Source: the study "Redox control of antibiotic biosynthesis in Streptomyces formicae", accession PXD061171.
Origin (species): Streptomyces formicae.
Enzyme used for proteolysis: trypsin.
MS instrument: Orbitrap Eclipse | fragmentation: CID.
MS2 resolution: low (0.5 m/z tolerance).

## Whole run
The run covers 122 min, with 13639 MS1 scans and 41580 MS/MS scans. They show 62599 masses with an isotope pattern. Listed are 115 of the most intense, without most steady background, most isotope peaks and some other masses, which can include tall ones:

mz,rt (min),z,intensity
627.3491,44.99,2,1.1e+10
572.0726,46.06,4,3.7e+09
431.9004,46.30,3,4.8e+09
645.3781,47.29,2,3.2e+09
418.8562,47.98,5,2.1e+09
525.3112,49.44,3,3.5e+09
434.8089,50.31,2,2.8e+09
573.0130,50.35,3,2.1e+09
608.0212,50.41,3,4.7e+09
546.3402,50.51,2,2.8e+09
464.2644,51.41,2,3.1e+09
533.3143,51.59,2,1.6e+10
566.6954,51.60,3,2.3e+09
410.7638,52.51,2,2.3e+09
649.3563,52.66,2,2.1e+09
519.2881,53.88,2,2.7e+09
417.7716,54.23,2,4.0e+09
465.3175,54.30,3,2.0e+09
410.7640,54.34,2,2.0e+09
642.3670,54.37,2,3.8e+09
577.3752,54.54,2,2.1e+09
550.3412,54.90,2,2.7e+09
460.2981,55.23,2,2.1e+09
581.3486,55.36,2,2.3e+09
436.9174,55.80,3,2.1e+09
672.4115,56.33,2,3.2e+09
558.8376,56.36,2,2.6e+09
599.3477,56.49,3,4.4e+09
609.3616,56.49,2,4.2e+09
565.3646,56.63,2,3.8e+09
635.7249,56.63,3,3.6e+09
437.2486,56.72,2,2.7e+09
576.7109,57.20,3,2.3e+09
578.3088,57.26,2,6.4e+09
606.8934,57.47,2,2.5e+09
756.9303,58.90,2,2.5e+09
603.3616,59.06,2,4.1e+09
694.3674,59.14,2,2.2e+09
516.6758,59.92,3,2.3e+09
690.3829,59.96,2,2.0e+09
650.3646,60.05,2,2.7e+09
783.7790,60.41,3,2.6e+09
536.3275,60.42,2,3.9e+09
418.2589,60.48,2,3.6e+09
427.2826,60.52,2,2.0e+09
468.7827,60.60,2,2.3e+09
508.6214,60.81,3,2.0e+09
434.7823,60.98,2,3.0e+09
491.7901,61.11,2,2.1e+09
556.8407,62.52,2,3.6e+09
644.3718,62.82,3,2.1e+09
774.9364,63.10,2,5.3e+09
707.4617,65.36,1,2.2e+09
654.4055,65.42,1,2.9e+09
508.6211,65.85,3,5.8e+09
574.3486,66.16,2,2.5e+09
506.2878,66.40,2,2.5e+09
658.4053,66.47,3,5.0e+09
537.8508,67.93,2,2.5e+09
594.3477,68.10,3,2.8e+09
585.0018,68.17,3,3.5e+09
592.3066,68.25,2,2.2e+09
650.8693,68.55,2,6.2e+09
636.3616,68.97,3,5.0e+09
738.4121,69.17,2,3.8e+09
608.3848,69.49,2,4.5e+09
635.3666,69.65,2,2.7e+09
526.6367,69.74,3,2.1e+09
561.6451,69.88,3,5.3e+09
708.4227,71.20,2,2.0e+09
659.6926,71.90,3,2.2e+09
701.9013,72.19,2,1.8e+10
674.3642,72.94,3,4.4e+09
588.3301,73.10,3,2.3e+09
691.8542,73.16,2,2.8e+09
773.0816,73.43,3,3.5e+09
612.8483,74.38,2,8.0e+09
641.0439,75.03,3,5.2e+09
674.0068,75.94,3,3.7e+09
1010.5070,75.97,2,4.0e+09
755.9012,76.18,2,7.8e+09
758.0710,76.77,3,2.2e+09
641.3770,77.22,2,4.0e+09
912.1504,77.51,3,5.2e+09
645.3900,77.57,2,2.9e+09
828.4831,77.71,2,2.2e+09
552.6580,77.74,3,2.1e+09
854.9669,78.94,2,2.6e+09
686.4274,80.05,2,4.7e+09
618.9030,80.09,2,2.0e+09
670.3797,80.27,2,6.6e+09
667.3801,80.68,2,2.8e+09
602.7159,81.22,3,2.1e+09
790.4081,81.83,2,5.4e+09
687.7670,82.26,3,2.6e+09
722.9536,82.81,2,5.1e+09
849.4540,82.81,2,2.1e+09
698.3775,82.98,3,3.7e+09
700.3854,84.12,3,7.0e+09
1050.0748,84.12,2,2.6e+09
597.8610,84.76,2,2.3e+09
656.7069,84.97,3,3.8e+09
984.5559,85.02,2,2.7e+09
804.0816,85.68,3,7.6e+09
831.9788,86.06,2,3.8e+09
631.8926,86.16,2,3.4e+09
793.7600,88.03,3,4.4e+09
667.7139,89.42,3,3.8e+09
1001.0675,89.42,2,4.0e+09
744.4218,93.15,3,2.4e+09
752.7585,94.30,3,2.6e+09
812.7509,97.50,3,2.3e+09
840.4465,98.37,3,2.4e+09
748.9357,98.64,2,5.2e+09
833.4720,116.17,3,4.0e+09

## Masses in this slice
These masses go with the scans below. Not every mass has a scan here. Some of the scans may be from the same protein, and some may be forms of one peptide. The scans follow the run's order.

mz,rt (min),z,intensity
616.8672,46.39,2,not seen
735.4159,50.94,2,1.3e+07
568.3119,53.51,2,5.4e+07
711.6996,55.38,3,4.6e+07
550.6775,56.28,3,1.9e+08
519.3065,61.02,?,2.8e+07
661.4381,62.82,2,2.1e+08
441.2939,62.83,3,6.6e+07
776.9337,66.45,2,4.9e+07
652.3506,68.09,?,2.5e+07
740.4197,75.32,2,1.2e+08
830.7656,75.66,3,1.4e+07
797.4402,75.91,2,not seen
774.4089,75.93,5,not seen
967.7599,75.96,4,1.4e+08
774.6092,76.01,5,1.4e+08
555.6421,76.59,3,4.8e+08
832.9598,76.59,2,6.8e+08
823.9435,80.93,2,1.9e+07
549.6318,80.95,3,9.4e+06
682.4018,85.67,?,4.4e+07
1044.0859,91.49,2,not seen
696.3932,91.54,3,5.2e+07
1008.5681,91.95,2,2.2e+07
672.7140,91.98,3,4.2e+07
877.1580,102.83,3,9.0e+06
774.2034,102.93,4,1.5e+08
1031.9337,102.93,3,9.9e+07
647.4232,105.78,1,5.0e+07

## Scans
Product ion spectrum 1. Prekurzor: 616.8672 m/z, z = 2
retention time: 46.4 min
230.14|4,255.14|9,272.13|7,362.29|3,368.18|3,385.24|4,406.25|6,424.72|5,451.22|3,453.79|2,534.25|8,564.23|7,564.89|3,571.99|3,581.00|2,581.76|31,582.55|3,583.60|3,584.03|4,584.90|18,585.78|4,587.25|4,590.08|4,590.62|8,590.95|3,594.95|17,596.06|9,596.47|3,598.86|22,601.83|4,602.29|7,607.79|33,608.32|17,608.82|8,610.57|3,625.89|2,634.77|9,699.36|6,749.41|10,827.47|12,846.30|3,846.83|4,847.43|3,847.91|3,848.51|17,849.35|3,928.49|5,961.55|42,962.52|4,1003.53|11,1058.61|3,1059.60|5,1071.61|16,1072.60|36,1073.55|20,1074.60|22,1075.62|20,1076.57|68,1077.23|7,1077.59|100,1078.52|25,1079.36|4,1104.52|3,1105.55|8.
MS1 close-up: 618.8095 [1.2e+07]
Assigned peaks: 255.14 y2-NH3 | 272.13 y2 | 368.18 y3-NH3 | 385.24 y3 | 406.25 b1 | 534.25 b2 | 607.79 parent-H2O^2 | 699.36 y6 | 749.41 b4 | 827.47 y7 | 848.51 b5 | 849.35 b5+i | 961.55 b6 | 962.52 b6+i | 1058.61 b7
Putative peptide: [+304.2071]-TQSQVLPR
Chance of being right: 99%

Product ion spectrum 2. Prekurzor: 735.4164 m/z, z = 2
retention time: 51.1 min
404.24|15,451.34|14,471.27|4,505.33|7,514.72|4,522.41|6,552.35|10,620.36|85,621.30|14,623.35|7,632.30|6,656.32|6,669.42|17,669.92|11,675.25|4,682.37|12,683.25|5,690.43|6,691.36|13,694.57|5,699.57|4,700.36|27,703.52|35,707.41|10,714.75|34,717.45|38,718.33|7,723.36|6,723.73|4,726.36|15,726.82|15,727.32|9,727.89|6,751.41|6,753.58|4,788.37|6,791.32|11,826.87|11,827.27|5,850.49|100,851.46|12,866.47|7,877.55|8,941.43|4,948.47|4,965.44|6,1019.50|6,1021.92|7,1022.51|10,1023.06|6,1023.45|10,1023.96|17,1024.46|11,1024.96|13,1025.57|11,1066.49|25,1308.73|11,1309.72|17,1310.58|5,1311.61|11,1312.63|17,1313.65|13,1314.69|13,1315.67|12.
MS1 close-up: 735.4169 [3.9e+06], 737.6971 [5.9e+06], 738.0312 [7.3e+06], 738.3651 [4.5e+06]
Assigned peaks: 404.24 b1 | 451.34 y1 | 522.41 y2 | 620.36 b3 | 621.30 b3+i | 682.37 y3 | 683.25 y3+i | 717.45 b4 | 718.33 b4+i | 726.36 parent-H2O^2 | 788.37 b5 | 850.49 y5 | 851.46 y5+i | 965.44 y6 | 1019.50 b7 | 1066.49 y7
Putative peptide: [+304.2071]-VTDPAC[+57.0215]AK[+304.2071]
Chance of being right: 99%

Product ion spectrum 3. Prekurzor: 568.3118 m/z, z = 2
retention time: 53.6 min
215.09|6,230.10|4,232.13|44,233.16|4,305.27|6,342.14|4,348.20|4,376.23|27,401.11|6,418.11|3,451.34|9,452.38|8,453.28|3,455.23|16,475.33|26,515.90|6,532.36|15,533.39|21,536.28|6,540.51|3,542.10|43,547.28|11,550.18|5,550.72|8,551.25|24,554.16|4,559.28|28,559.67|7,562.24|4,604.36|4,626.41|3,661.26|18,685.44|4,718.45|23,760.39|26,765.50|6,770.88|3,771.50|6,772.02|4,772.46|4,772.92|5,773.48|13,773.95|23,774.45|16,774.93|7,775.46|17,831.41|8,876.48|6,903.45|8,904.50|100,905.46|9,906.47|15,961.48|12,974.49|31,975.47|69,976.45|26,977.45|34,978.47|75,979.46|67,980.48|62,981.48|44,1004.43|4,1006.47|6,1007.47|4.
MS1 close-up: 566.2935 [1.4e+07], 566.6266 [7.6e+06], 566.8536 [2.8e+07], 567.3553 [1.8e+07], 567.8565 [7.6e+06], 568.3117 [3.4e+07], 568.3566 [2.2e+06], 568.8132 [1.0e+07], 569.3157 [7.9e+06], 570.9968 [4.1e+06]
Assigned peaks: 215.09 y2-NH3 | 232.13 y2 | 348.20 a1 | 376.23 b1 | 401.11 y4-NH3 | 475.33 b2 | 532.36 b3 | 559.28 parent-H2O^2 | 604.36 y5 | 661.26 y6 | 718.45 b4 | 760.39 y7 | 775.46 b5 | 876.48 a6 | 904.50 b6 | 905.46 b6+i | 961.48 b7
Putative peptide: [+304.2071]-AVGWGEGR
Chance of being right: 99%

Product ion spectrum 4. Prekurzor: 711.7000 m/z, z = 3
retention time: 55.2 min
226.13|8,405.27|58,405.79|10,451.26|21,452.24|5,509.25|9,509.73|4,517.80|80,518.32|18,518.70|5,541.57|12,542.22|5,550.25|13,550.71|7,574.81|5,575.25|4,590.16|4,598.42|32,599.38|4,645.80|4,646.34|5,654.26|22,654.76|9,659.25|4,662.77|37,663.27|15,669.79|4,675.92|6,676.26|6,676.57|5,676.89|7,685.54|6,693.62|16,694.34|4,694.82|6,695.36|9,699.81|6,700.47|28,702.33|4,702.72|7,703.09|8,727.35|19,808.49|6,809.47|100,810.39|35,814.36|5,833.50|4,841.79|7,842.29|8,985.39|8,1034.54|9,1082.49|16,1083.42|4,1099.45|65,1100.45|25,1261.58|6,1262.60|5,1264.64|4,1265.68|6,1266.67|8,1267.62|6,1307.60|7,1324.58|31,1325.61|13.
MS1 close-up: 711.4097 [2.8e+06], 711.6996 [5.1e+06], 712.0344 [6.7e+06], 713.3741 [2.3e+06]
Assigned peaks: 226.13 y1^2 | 405.27 y4^2 | 451.26 y1 | 452.24 y1+i | 517.80 y6^2 | 550.25 b8^2 | 574.81 y7^2 | 598.42 y2 | 599.38 y2+i | 654.26 b10-H2O^2 or b10-NH3^2 | 662.77 b10^2 | 695.36 y3-NH3 or y10-NH3^2 | 702.33 b11-H2O^2 | 727.35 b4 | 809.47 y4 | 810.39 y4+i | 814.36 b5 | 842.29 b13^2 | 985.39 b7 | 1034.54 y6 | 1082.49 b8-NH3 | 1083.42 b8-NH3+i | 1099.45 b8 | 1100.45 b8+i | 1324.58 b10 | 1325.61 b10+i
Putative peptide: [+304.2071]-SDGYSGNNPQPNFK[+304.2071]
Chance of being right: 99%

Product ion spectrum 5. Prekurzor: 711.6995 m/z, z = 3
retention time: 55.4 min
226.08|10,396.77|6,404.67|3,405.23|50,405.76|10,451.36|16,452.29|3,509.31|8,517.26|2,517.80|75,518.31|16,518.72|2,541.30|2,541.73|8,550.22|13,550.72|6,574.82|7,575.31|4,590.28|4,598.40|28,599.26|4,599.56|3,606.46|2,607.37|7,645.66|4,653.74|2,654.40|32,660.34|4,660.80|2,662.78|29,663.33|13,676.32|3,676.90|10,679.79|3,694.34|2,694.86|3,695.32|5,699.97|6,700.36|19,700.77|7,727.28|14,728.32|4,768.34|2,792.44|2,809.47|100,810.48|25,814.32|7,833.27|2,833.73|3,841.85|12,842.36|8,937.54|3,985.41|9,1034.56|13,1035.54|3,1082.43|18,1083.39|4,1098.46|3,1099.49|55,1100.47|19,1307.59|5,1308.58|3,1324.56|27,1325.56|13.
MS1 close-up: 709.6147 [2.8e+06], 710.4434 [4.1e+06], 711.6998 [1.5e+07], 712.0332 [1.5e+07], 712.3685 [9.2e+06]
The same precursor as scan 4 and at about the same time. Shared peaks include scan 4's y1, y1^2, y2, y4, y4^2, y6, y6^2 and y7^2.
Assigned peaks: 226.08 y1^2 | 405.23 y4^2 | 451.36 y1 | 452.29 y1+i | 517.80 y6^2 | 541.30 b8-H2O^2 | 550.22 b8^2 | 574.82 y7^2 | 598.40 y2 | 599.26 y2+i | 653.74 b10-H2O^2 | 660.34 y9^2 | 662.78 b10^2 | 694.86 y10-H2O^2 | 727.28 b4 | 728.32 b4+i | 768.34 b12^2 | 792.44 y4-NH3 | 809.47 y4 | 810.48 y4+i | 814.32 b5 | 841.85 b13^2 | 937.54 y5 | 985.41 b7 | 1034.56 y6 | 1035.54 y6+i | 1082.43 b8-NH3 | 1083.39 b8-NH3+i | 1099.49 b8 | 1100.47 b8+i | 1307.59 b10-NH3 | 1308.58 b10-NH3+i | 1324.56 b10 | 1325.56 b10+i
Putative peptide: [+304.2071]-SDGYSGNNPQPNFK[+304.2071]
Chance of being right: 99%

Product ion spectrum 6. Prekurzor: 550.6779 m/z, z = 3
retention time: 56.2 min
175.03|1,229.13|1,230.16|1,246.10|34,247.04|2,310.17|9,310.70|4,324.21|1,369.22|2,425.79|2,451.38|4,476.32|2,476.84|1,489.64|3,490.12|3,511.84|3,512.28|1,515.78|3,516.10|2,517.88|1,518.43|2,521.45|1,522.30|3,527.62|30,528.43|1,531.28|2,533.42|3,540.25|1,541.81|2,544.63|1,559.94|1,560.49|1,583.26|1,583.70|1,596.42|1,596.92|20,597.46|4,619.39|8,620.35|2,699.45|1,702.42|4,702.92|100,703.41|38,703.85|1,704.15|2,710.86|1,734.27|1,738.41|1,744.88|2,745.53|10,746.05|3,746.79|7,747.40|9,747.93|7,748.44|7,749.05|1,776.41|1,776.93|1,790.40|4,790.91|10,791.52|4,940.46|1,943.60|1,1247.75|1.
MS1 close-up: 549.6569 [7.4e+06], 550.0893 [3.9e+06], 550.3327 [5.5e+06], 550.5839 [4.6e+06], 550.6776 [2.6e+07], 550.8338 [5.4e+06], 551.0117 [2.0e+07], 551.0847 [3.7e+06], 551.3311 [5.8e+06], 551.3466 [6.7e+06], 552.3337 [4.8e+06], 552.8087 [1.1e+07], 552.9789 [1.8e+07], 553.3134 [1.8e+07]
Assigned peaks: 246.10 y2 | 369.22 b1^2 | 425.79 b2^2 | 511.84 b4^2 | 596.92 b6^2 | 702.92 b8^2
Putative peptide: [+304.2071]-K[+304.2071]LTAAVPDAR
Chance of being right: 85%
Other contenders: another sequence or form 15%

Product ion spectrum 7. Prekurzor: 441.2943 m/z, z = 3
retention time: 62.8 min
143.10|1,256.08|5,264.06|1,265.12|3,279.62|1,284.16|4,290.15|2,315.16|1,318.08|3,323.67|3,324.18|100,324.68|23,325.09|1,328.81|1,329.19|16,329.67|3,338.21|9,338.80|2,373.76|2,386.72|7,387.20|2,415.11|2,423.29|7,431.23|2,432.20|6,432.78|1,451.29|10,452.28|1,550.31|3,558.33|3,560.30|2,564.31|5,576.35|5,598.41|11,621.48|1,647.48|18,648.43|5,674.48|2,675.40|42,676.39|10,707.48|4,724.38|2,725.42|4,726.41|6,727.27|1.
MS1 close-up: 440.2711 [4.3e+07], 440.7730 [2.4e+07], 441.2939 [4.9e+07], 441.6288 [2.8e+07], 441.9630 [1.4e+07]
Assigned peaks: 324.18 y3^2 | 329.19 b4-H2O^2 | 338.21 b4^2 | 386.72 b5^2 | 451.29 y1 | 452.28 y1+i | 550.31 y2 | 558.33 b3-H2O | 576.35 b3 | 647.48 y3 | 648.43 y3+i | 675.40 b4 | 676.39 b4+i
Putative peptide: [+304.2071]-AVTVPVK[+304.2071]
Chance of being right: 90%

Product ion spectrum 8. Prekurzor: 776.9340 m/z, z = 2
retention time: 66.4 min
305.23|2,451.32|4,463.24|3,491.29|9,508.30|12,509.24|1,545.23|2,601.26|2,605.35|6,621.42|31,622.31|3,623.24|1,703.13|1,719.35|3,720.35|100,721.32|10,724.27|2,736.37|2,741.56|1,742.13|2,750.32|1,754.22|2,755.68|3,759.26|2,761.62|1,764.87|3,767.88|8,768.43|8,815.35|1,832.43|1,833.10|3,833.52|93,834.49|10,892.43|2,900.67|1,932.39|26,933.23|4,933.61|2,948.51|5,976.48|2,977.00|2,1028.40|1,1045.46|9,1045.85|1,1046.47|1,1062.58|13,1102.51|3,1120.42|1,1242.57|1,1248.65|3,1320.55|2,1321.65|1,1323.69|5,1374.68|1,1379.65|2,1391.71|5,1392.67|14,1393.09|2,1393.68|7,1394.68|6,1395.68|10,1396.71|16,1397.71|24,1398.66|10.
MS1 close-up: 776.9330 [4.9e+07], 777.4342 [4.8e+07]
Assigned peaks: 451.32 y1 | 463.24 a1 | 491.29 b1 | 508.30 y2 | 509.24 y2+i | 605.35 b2 | 621.42 y3 | 622.31 y3+i | 719.35 y4-NH3 | 720.35 b3 | 721.32 b3+i | 767.88 parent-H2O^2 | 833.52 y5 | 834.49 y5+i | 932.39 b5 | 933.23 b5+i | 948.51 y6 | 1045.46 b6 | 1062.58 y7 | 1102.51 b7
Putative peptide: [+304.2071]-WNDPDIGK[+304.2071]
Chance of being right: 99%

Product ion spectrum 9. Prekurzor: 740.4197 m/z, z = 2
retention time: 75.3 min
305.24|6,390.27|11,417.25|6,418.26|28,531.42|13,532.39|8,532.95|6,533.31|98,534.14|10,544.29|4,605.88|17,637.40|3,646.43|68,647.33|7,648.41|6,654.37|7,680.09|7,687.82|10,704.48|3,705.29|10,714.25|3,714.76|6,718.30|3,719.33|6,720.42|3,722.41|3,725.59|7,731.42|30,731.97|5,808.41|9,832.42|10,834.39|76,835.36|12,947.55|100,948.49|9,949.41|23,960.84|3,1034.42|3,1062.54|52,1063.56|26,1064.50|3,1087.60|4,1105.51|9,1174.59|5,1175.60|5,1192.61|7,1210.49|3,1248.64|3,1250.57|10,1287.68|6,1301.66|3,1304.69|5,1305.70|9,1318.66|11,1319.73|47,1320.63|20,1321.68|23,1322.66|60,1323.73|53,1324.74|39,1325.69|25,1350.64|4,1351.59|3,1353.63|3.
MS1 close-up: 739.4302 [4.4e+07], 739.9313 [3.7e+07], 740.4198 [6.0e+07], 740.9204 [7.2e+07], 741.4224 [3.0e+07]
Assigned peaks: 390.27 a1 | 418.26 b1 | 531.42 b2 | 533.31 y5 | 534.14 y5+i | 646.43 b3 | 647.33 b3+i | 731.42 parent-H2O^2 | 832.42 b5 | 834.39 y8 | 835.36 y8+i | 947.55 b6 | 948.49 b6+i | 949.41 y9 | 1034.42 b7 | 1062.54 y10 | 1063.56 y10+i | 1087.60 b8-H2O | 1105.51 b8 | 1174.59 b9-H2O | 1175.60 b9-NH3 | 1192.61 b9 | 1287.68 b10-H2O | 1305.70 b10
Putative peptide: [+304.2071]-LLDSVDSASLR
Chance of being right: 99%

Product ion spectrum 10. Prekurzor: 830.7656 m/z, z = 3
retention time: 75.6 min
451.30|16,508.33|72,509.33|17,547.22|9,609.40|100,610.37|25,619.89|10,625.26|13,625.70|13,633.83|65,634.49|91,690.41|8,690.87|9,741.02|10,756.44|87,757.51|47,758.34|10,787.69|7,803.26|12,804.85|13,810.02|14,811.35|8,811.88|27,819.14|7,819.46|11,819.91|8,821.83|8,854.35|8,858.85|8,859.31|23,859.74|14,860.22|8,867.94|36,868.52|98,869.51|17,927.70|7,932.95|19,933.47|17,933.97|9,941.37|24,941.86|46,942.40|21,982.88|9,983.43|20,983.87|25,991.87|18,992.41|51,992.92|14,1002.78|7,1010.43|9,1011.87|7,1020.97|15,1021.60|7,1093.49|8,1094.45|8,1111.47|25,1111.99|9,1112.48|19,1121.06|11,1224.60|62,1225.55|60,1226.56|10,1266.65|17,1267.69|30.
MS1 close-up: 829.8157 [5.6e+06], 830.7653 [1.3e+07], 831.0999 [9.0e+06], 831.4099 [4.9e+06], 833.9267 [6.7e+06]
Assigned peaks: 451.30 y1 | 508.33 y2 | 509.33 y2+i | 547.22 b10-H2O^2 | 609.40 y3 | 610.37 y3+i | 633.83 y9^2 | 690.87 y10^2 | 741.02 y11^2 | 756.44 y4 | 757.51 y4+i | 811.35 b15^2 | 858.85 b16-H2O^2 | 867.94 b16^2 | 869.51 y5 | 941.86 b17^2 | 991.87 b18^2 | 1010.43 b9 | 1020.97 b19^2 | 1093.49 b10-H2O | 1111.47 b10 | 1121.06 y18^2 | 1224.60 b11 | 1225.55 b11+i | 1266.65 y9
Putative peptide: IHPEPDGTYTLPEGNLFTGK[+304.2071]
Chance of being right: 99%

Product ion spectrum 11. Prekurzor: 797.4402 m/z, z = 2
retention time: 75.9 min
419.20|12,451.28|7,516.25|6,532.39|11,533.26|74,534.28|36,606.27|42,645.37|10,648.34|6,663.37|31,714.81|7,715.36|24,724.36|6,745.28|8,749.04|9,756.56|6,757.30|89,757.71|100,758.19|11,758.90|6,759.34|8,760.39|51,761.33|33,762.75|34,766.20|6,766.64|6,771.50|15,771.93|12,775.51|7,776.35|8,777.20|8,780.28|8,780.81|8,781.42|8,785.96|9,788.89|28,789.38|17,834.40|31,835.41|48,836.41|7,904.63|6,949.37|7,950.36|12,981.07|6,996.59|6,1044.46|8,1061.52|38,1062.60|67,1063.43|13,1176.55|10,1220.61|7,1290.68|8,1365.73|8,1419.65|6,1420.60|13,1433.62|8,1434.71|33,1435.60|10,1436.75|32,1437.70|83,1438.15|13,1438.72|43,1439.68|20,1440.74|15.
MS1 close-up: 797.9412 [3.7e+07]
Compared with scan 9, the neutral mass is about 114.04 Da heavier. Recurring here: scan 9's y5, y8, y9 and y10. Moved by the same mass: that scan's b1 to 532.39 (b2 here), b2 to 645.37 (b3 here), b3 to 760.39 (b4 here), b6 to 1061.52 (b7 here), b10 to 1419.65 (b11 here).
Assigned peaks: 419.20 b1 | 516.25 y5-NH3 | 532.39 b2 | 533.26 y5 | 645.37 b3 | 648.34 y6 | 760.39 b4 | 789.38 parent-NH3^2 | 834.40 y8 | 949.37 y9 | 1044.46 y10-H2O or b7-NH3 | 1061.52 b7 | 1062.60 y10 | 1063.43 y10+i | 1419.65 b11
Putative peptide: [+304.2071]-NLLDSVDSASLR
Chance of being right: 99%

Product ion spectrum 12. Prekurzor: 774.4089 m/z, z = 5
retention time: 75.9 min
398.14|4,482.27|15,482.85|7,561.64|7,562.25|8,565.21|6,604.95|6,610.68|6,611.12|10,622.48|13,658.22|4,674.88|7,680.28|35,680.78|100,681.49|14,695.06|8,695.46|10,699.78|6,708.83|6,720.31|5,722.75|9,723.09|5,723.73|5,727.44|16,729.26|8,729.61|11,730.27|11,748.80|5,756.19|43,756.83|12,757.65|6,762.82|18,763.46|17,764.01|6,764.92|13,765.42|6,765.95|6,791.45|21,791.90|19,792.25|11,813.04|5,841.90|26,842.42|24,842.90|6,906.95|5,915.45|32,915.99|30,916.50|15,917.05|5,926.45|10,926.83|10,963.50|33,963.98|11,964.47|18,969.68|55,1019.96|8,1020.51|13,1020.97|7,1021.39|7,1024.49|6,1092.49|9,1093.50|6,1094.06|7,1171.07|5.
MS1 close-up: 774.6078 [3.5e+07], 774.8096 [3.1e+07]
Assigned peaks: 482.27 y7^2 | 622.48 y4 | 764.92 b11^2 | 791.45 y10^2 | 915.45 y12^2 | 926.45 b20^3 | 963.50 y7 | 1092.49 y8 | 1093.50 y8+i
Putative peptide: [+304.2071]-IHPEPDGTYTLPEGNLFTGK[+304.2071]EPDEGGGK[+304.2071]
Chance of being right: 90%

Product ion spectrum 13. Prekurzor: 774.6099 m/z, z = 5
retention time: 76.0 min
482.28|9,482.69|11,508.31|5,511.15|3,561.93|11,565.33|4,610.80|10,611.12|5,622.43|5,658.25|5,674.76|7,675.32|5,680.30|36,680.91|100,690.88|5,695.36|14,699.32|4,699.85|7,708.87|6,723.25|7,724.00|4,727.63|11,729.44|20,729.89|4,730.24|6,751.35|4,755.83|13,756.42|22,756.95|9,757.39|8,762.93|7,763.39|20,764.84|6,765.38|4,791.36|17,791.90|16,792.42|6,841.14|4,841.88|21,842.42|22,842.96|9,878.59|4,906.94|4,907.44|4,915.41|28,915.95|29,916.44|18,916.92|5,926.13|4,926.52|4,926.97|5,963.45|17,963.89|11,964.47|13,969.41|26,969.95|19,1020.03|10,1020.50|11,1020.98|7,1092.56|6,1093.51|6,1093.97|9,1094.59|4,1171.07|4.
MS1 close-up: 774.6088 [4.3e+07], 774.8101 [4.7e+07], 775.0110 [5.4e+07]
Assigned peaks: 482.28 y7^2 | 508.31 y2 | 565.33 y3 | 622.43 y4 | 751.35 y5 | 763.39 b4-H2O or y9^2 | 878.59 b5 | 963.45 y7 or b15^2 | 969.41 b21^3 | 1020.03 b16^2 or y14-H2O^2 | 1092.56 y8 | 1093.97 b17^2
Putative peptide: [+304.2071]-IHPEPDGTYTLPEGNLFTGK[+304.2071]EPDEGGGK[+304.2071] isolated at M+1
Chance of being right: 95%

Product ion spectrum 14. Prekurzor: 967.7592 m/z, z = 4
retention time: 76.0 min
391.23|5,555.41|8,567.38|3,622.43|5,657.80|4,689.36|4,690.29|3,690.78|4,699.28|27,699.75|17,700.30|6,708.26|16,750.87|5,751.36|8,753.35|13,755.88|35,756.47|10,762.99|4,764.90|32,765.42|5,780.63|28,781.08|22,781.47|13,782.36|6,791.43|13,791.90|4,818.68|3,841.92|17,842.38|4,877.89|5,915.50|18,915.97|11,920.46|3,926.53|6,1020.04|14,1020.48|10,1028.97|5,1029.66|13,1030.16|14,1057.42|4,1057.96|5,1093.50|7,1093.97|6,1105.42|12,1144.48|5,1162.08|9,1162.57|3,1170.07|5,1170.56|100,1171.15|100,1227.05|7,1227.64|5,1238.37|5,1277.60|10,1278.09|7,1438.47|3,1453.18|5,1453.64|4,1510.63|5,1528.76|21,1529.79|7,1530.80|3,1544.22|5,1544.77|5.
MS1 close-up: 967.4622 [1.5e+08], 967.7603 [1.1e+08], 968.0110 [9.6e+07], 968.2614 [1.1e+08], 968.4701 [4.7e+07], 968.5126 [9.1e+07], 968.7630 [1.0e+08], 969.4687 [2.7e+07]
The same neutral mass as scan 12, in a different charge state and at about the same time. The peaks in common include that scan's b11^2, y4, y10^2 and y12^2.
Assigned peaks: 391.23 b4^2 | 555.41 b2 | 622.43 y4 | 657.80 b9^2 | 708.26 b10^2 | 751.36 y5 | 753.35 a4 | 755.88 b11-H2O^2 | 762.99 y9^2 | 764.90 b11^2 | 781.08 y17^3 | 791.43 y10^2 | 841.92 y11^2 | 877.89 b13^2 | 915.50 y12^2 | 1020.04 b16^2 or y14-H2O^2 | 1028.97 y14^2 | 1030.16 y24^3 | 1093.50 b17^2 | 1105.42 y26^3 | 1162.08 y17-NH3^2 or y17-H2O^2 | 1170.56 y17^2 | 1227.05 y18^2 | 1277.60 y19^2 | 1438.47 y22^2 | 1453.18 b21^2 | 1528.76 b11 | 1529.79 b11+i | 1544.22 y24^2
Putative peptide: [+304.2071]-IHPEPDGTYTLPEGNLFTGK[+304.2071]EPDEGGGK[+304.2071]
Chance of being right: 99%

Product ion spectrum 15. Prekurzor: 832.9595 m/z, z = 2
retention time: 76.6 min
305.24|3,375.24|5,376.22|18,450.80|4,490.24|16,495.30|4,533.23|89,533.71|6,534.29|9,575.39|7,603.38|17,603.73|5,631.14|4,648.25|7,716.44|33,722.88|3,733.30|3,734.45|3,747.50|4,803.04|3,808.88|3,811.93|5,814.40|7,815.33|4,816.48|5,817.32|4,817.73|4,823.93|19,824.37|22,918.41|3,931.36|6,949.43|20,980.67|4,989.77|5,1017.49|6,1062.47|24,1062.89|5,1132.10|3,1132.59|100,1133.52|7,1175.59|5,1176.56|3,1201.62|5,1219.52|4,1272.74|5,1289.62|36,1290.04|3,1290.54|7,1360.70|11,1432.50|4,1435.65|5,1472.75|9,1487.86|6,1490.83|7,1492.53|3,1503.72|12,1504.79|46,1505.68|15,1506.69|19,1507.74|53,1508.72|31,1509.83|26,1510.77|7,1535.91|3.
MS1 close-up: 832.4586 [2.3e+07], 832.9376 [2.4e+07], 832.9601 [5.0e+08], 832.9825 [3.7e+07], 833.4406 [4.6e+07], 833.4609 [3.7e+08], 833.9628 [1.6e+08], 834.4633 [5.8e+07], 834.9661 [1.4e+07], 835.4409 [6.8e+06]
Against scan 11, this peptide measures about 71.04 Da heavier. Shared peaks include that scan's y5, y6, y9 and y10. Shifted by that mass: scan 11's b1 to 490.24 (b2 here), b2 to 603.38 (b3 here), b3 to 716.44 (b4 here), b7 to 1132.59 (b8 here), b11 to 1490.83 (b12 here).
Assigned peaks: 375.24 y3 | 376.22 b1 | 490.24 b2 | 533.23 y5 | 575.39 a3 | 603.38 b3 | 648.25 y6 | 716.44 b4 | 747.50 y7 | 814.40 b5-NH3 | 815.33 b5-NH3+i | 816.48 y8-H2O | 823.93 parent-H2O^2 | 918.41 b6 | 931.36 y9-H2O | 949.43 y9 | 1017.49 b7 | 1062.47 y10 | 1132.59 b8 | 1133.52 b8+i | 1175.59 y11 | 1176.56 y11+i | 1201.62 b9-H2O | 1219.52 b9 | 1289.62 y12 | 1360.70 b11-NH3 | 1472.75 b12-H2O | 1490.83 b12
Putative peptide: [+304.2071]-ANLLDSVDSASLR
Chance of being right: 99%

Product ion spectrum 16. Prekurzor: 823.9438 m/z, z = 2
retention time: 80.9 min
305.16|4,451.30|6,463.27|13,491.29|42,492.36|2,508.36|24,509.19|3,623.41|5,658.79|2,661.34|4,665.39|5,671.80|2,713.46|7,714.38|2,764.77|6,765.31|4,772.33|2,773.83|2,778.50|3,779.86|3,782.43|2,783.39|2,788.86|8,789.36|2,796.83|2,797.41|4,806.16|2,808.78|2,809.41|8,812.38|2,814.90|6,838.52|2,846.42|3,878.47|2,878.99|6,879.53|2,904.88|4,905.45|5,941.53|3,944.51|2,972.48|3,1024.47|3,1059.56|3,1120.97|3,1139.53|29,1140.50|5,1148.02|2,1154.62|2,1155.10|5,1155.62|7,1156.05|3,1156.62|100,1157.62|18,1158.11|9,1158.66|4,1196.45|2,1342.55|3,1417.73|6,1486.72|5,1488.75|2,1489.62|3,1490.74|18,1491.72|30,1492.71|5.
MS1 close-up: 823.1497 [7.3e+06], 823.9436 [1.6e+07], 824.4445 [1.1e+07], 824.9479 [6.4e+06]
Assigned peaks: 451.30 y1 | 463.27 a1 | 491.29 b1 | 492.36 b1+i | 508.36 y2 | 509.19 y2+i | 623.41 y3 | 809.41 y4 | 814.90 parent-H2O^2 | 838.52 b4 | 972.48 y5 | 1024.47 b5 | 1059.56 y6 | 1139.53 b6 | 1140.50 b6+i | 1156.62 y7 | 1157.62 y7+i | 1196.45 b7
Putative peptide: [+304.2071]-WPSYWDGK[+304.2071]
Chance of being right: 99%

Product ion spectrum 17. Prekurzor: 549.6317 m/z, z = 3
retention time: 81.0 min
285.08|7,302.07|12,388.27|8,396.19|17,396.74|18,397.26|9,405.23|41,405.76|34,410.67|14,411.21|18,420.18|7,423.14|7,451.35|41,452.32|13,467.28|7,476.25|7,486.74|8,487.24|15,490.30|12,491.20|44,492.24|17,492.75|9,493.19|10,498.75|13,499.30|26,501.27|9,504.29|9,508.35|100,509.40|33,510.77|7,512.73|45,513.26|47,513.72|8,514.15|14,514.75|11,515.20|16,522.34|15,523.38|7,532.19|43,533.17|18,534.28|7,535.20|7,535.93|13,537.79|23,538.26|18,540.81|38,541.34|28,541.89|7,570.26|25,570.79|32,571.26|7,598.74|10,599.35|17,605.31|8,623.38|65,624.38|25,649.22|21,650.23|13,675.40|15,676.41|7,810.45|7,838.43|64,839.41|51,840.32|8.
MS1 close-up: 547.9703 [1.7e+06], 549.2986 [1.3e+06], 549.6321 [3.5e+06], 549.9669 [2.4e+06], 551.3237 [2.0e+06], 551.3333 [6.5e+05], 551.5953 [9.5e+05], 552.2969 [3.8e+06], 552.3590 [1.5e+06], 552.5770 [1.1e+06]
Same neutral mass as scan 16, at another charge and at about the same time. The peaks in common include that scan's b1, b4, y1, y2 and y3.
Assigned peaks: 405.23 y4^2 | 451.35 y1 | 452.32 y1+i | 487.24 y5^2 | 490.30 y2-H2O | 491.20 b1 | 492.24 b1+i | 508.35 y2 | 509.40 y2+i | 513.26 b5^2 | 598.74 b7^2 | 623.38 y3 | 624.38 y3+i | 675.40 b3 | 676.41 b3+i | 838.43 b4
Putative peptide: [+304.2071]-WPSYWDGK[+304.2071]
Chance of being right: 99%

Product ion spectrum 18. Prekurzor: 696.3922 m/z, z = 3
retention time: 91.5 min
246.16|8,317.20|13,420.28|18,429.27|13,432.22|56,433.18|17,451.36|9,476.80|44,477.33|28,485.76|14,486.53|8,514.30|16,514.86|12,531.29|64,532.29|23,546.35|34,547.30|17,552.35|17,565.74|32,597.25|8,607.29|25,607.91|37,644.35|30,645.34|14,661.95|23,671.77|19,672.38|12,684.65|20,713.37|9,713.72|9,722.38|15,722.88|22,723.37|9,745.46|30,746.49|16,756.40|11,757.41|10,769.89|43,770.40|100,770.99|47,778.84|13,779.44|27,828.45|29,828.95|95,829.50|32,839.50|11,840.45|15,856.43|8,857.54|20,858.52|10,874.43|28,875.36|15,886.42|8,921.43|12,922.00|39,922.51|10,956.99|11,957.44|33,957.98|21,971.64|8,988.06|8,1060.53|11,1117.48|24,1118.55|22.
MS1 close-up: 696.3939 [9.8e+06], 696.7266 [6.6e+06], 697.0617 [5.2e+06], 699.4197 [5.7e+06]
Assigned peaks: 246.16 y2 | 317.20 y3 | 432.22 y4 | 433.18 y4+i | 514.30 y5-NH3 or b8^2 | 531.29 y5 | 532.29 y5+i | 546.35 b3 | 644.35 y6 | 645.34 y6+i | 671.77 b11^2 | 722.38 b12^2 | 745.46 y7 | 746.49 y7+i | 756.40 b5 | 769.89 b13-H2O^2 | 779.44 b13^2 | 828.95 b14^2 | 829.50 a6 | 839.50 b6-H2O | 857.54 b6 | 858.52 b6+i | 874.43 y8 | 875.36 y8+i | 922.00 b16^2 | 957.44 b17^2 | 1060.53 y10 | 1117.48 y11
Putative peptide: [+304.2071]-AVAPLTIGDAETLVDAAR
Chance of being right: 99%

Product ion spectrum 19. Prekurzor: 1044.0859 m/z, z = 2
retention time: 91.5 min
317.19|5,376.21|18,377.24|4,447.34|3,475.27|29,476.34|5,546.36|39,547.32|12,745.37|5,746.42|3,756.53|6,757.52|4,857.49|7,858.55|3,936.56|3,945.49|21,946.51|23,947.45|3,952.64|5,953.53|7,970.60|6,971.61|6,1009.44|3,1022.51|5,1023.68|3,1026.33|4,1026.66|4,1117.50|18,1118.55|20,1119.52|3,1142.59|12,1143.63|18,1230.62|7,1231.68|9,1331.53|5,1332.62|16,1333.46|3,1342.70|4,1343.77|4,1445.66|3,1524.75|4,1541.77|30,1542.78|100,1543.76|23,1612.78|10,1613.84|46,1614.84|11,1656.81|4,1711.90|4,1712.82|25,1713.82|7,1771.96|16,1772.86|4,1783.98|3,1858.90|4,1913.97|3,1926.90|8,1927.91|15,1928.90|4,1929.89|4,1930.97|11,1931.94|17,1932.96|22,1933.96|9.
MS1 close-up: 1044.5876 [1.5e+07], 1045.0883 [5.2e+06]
Same neutral mass as scan 18, at another charge and at about the same time. Recurring here: scan 18's b3, b5, b6, y3, y7 and y11.
Assigned peaks: 317.19 y3 | 376.21 b1 | 377.24 b1+i | 447.34 a2 | 475.27 b2 | 476.34 b2+i | 546.36 b3 | 547.32 b3+i | 745.37 y7 | 756.53 b5 | 857.49 b6 | 858.55 b6+i | 945.49 y9 | 952.64 b7-H2O | 953.53 b7-NH3 | 970.60 b7 | 1117.50 y11 | 1142.59 b9 | 1230.62 y12 | 1331.53 y13 | 1342.70 b11 | 1343.77 b11+i | 1524.75 y15-NH3 | 1541.77 y15 | 1612.78 y16 | 1711.90 y17
Putative peptide: [+304.2071]-AVAPLTIGDAETLVDAAR
Chance of being right: 99%

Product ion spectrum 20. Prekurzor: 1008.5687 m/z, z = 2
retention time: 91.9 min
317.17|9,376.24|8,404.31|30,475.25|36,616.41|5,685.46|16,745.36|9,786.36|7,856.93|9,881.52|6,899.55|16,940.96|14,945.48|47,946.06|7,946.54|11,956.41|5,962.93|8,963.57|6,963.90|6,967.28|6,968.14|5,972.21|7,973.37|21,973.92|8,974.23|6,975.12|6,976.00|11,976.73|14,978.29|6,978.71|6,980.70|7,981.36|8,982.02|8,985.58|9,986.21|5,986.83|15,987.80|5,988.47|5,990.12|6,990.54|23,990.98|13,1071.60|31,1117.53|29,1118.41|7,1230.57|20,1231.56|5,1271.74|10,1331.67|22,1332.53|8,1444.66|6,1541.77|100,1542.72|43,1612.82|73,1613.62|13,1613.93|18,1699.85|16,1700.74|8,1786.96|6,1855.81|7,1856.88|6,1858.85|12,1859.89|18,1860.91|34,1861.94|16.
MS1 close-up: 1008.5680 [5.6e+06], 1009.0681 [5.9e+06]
Compared with scan 18, the neutral mass is about 71.03 Da lighter. Recurring here: scan 18's y3, y7 and y11. Moved by the same mass: scan 18's b3 to 475.25 (b2 here), b5 to 685.46 (b4 here), b6 to 786.36 (b5 here).
Assigned peaks: 317.17 y3 | 376.24 a1 | 404.31 b1 | 475.25 b2 | 685.46 b4 | 745.36 y7 | 786.36 b5 | 881.52 b6-H2O | 899.55 b6 | 945.48 y9 | 1071.60 b8 | 1117.53 y11 | 1118.41 y11+i | 1230.57 y12 | 1231.56 y12+i | 1271.74 b10 | 1331.67 y13 | 1332.53 y13+i | 1444.66 y14 | 1541.77 y15 | 1542.72 y15+i | 1612.82 y16 | 1699.85 b14 | 1700.74 b14+i
Putative peptide: [+304.2071]-VAPLTIGDAETLVDAAR
Chance of being right: 99%

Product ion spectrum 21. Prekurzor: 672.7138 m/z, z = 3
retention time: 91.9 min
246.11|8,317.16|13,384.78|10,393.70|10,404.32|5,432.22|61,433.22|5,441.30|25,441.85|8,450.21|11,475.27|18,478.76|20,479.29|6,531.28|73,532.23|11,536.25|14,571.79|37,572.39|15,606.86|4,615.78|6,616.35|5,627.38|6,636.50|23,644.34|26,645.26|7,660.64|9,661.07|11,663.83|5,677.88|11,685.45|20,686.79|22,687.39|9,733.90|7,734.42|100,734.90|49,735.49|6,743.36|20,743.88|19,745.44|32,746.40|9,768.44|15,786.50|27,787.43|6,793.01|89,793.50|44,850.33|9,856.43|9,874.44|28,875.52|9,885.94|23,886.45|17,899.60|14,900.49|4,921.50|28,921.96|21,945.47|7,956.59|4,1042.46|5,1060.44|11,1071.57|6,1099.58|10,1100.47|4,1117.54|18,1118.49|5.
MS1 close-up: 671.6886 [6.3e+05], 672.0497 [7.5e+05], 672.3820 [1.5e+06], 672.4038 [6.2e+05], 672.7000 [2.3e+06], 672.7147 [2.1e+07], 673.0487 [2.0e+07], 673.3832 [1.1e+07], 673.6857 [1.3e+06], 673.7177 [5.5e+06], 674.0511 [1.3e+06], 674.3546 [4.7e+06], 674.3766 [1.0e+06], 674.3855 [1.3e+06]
Same neutral mass as scan 20, at another charge and at about the same time. Shared peaks include scan 20's b4, b5, b6, b8, y3, y7, y9 and y11.
Assigned peaks: 246.11 y2 | 317.16 y3 | 404.32 b1 | 432.22 y4 | 433.22 y4+i | 475.27 b2 | 531.28 y5 | 532.23 y5+i | 536.25 b8^2 | 571.79 b9^2 | 572.39 b3 | 606.86 y12-H2O^2 | 615.78 y12^2 | 636.50 b10^2 | 644.34 y6 | 645.26 y6+i | 677.88 b11-H2O^2 | 685.45 b4 | 686.79 b11^2 | 734.42 b12-H2O^2 | 743.36 b12^2 | 745.44 y7 | 746.40 y7+i | 768.44 b5-H2O | 786.50 b5 | 787.43 b5+i | 793.01 b13^2 | 850.33 b14^2 | 856.43 y8-H2O | 874.44 y8 | 875.52 y8+i | 885.94 b15^2 | 899.60 b6 | 900.49 b6+i | 921.50 b16^2 | 945.47 y9 | 956.59 b7 | 1042.46 y10-H2O | 1060.44 y10 | 1071.57 b8 | 1099.58 y11-H2O | 1117.54 y11 | 1118.49 y11+i
Putative peptide: [+304.2071]-VAPLTIGDAETLVDAAR
Chance of being right: 99%

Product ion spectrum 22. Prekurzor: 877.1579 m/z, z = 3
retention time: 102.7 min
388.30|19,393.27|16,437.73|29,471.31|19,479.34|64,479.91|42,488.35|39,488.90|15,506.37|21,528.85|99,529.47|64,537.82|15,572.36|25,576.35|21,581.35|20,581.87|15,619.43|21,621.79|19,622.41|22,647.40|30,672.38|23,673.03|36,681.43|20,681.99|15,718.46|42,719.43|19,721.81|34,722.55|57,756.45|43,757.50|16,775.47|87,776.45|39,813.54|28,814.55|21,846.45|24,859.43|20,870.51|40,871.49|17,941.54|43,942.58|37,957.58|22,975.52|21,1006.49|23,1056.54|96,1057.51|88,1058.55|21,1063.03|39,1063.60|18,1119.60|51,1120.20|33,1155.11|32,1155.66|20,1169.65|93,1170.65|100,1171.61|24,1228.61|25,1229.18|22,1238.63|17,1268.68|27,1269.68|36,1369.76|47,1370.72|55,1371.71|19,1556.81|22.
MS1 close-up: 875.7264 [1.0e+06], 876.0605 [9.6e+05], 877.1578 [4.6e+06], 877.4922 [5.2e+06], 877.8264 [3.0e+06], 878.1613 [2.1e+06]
Assigned peaks: 388.30 b6^2 | 393.27 y3 | 437.73 b7^2 | 471.31 y9^2 | 488.35 y4-H2O | 506.37 y4 | 528.85 y10^2 | 537.82 b9^2 | 576.35 b3 | 581.35 b10^2 | 619.43 y5 | 647.40 b4 | 672.38 b12-H2O^2 | 681.43 b12^2 | 718.46 b5 | 719.43 b5+i | 756.45 y6 | 757.50 y6+i | 775.47 b6 | 776.45 b6+i | 813.54 y7 | 870.51 y8 | 871.49 y8+i | 941.54 y9 | 957.58 b8-H2O | 975.52 b8 | 1006.49 b19^2 | 1056.54 y10 | 1063.03 b20^2 | 1119.60 b21^2 | 1155.11 b22^2 | 1169.65 y11 | 1228.61 b23^2 | 1268.68 y12 | 1369.76 y13
Putative peptide: [+304.2071]-AAEAAGVTVSVTVLDAGGHLLAFR
Chance of being right: 99%

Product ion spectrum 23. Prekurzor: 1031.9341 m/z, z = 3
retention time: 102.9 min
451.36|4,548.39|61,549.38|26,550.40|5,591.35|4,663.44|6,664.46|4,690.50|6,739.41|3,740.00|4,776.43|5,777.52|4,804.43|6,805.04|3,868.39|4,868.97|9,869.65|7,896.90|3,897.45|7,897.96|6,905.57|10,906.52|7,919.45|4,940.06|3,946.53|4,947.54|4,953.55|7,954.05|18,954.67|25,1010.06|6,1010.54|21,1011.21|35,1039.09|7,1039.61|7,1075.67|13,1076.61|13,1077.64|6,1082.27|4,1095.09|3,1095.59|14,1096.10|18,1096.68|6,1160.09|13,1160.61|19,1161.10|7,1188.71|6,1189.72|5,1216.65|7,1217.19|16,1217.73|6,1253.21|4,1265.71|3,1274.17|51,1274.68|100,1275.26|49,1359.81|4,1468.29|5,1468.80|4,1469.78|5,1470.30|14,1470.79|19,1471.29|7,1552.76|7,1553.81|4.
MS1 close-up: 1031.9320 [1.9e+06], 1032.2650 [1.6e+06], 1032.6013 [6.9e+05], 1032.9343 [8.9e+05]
Assigned peaks: 451.36 y1 | 548.39 y2 | 549.38 y2+i | 591.35 b4 | 663.44 y3 | 664.46 y3+i | 776.43 y4 | 868.97 b11^2 | 905.57 y5 | 906.52 y5+i | 946.53 b7 | 953.55 b13^2 | 1010.54 b14^2 | 1075.67 y7 | 1095.59 b16^2 | 1160.09 b17^2 | 1188.71 y8 | 1189.72 y8+i | 1274.17 b19^2 | 1470.79 y11-NH3
Putative peptide: [+304.2071]-GGGDELIK[+304.2071]VEEGLLGIELDPK[+304.2071]
Chance of being right: 99%

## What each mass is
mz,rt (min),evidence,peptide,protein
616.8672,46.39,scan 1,[+304.2071]-TQSQVLPR,Penicillin amidase (A0A291QME1)
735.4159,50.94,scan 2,[+304.2071]-VTDPAC[+57.0215]AK[+304.2071],Penicillin amidase (A0A291QME1)
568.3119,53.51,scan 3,[+304.2071]-AVGWGEGR,Penicillin amidase (A0A291QME1)
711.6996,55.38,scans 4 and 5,[+304.2071]-SDGYSGNNPQPNFK[+304.2071],Cytochrome (A0A291QK38)
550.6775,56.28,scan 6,[+304.2071]-K[+304.2071]LTAAVPDAR,Penicillin amidase (A0A291QME1)
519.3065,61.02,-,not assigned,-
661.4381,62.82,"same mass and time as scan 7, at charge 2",[+304.2071]-AVTVPVK[+304.2071],Penicillin amidase (A0A291QME1)
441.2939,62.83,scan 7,[+304.2071]-AVTVPVK[+304.2071],Penicillin amidase (A0A291QME1)
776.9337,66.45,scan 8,[+304.2071]-WNDPDIGK[+304.2071],Cytochrome (A0A291QK38)
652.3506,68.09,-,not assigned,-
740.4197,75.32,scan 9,[+304.2071]-LLDSVDSASLR,rplS
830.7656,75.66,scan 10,IHPEPDGTYTLPEGNLFTGK[+304.2071],Cytochrome (A0A291QK38)
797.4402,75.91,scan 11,[+304.2071]-NLLDSVDSASLR,rplS
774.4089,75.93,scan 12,[+304.2071]-IHPEPDGTYTLPEGNLFTGK[+304.2071]EPDEGGGK[+304.2071],Cytochrome (A0A291QK38)
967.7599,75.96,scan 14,[+304.2071]-IHPEPDGTYTLPEGNLFTGK[+304.2071]EPDEGGGK[+304.2071],Cytochrome (A0A291QK38)
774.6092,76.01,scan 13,[+304.2071]-IHPEPDGTYTLPEGNLFTGK[+304.2071]EPDEGGGK[+304.2071] isolated at M+1,Cytochrome (A0A291QK38)
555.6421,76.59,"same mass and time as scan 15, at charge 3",[+304.2071]-ANLLDSVDSASLR,rplS
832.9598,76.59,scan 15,[+304.2071]-ANLLDSVDSASLR,rplS
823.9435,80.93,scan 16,[+304.2071]-WPSYWDGK[+304.2071],Cytochrome (A0A291QK38)
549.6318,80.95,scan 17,[+304.2071]-WPSYWDGK[+304.2071],Cytochrome (A0A291QK38)
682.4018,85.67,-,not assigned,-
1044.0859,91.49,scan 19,[+304.2071]-AVAPLTIGDAETLVDAAR,PduO (A0A291QC52)
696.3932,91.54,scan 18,[+304.2071]-AVAPLTIGDAETLVDAAR,PduO (A0A291QC52)
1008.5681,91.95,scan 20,[+304.2071]-VAPLTIGDAETLVDAAR,PduO (A0A291QC52)
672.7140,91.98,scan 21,[+304.2071]-VAPLTIGDAETLVDAAR,PduO (A0A291QC52)
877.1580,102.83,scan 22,[+304.2071]-AAEAAGVTVSVTVLDAGGHLLAFR,PduO (A0A291QC52)
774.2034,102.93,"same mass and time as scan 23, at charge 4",[+304.2071]-GGGDELIK[+304.2071]VEEGLLGIELDPK[+304.2071],Cytochrome (A0A291QK38)
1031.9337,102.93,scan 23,[+304.2071]-GGGDELIK[+304.2071]VEEGLLGIELDPK[+304.2071],Cytochrome (A0A291QK38)
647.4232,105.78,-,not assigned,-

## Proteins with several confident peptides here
- Scans 1, 2, 3, 6 and 7: 5 peptides of Penicillin amidase (KY5_7669c, A0A291QME1). These scans cover residues 160-167, 339-345, 435-442, 629-638 and 735-742 of its 800 residues.
- Scans 4, 5, 8, 10, 12, 13, 14, 16, 17 and 23: 6 peptides of Cytochrome (KY5_7053c, A0A291QK38). These scans cover residues 300-307, 335-355, 441-454, 478-505 and 674-681 of its 781 residues.
- Scans 9, 11 and 15: 3 peptides of Large ribosomal subunit protein bL19 (rplS, A0A291QGZ9). These scans cover residues 2-14 of its 116 residues.
- Scans 18, 19, 20, 21 and 22: 3 peptides of PduO (KY5_4025c, A0A291QC52). These scans cover residues 6-23 and 25-48 of its 140 residues.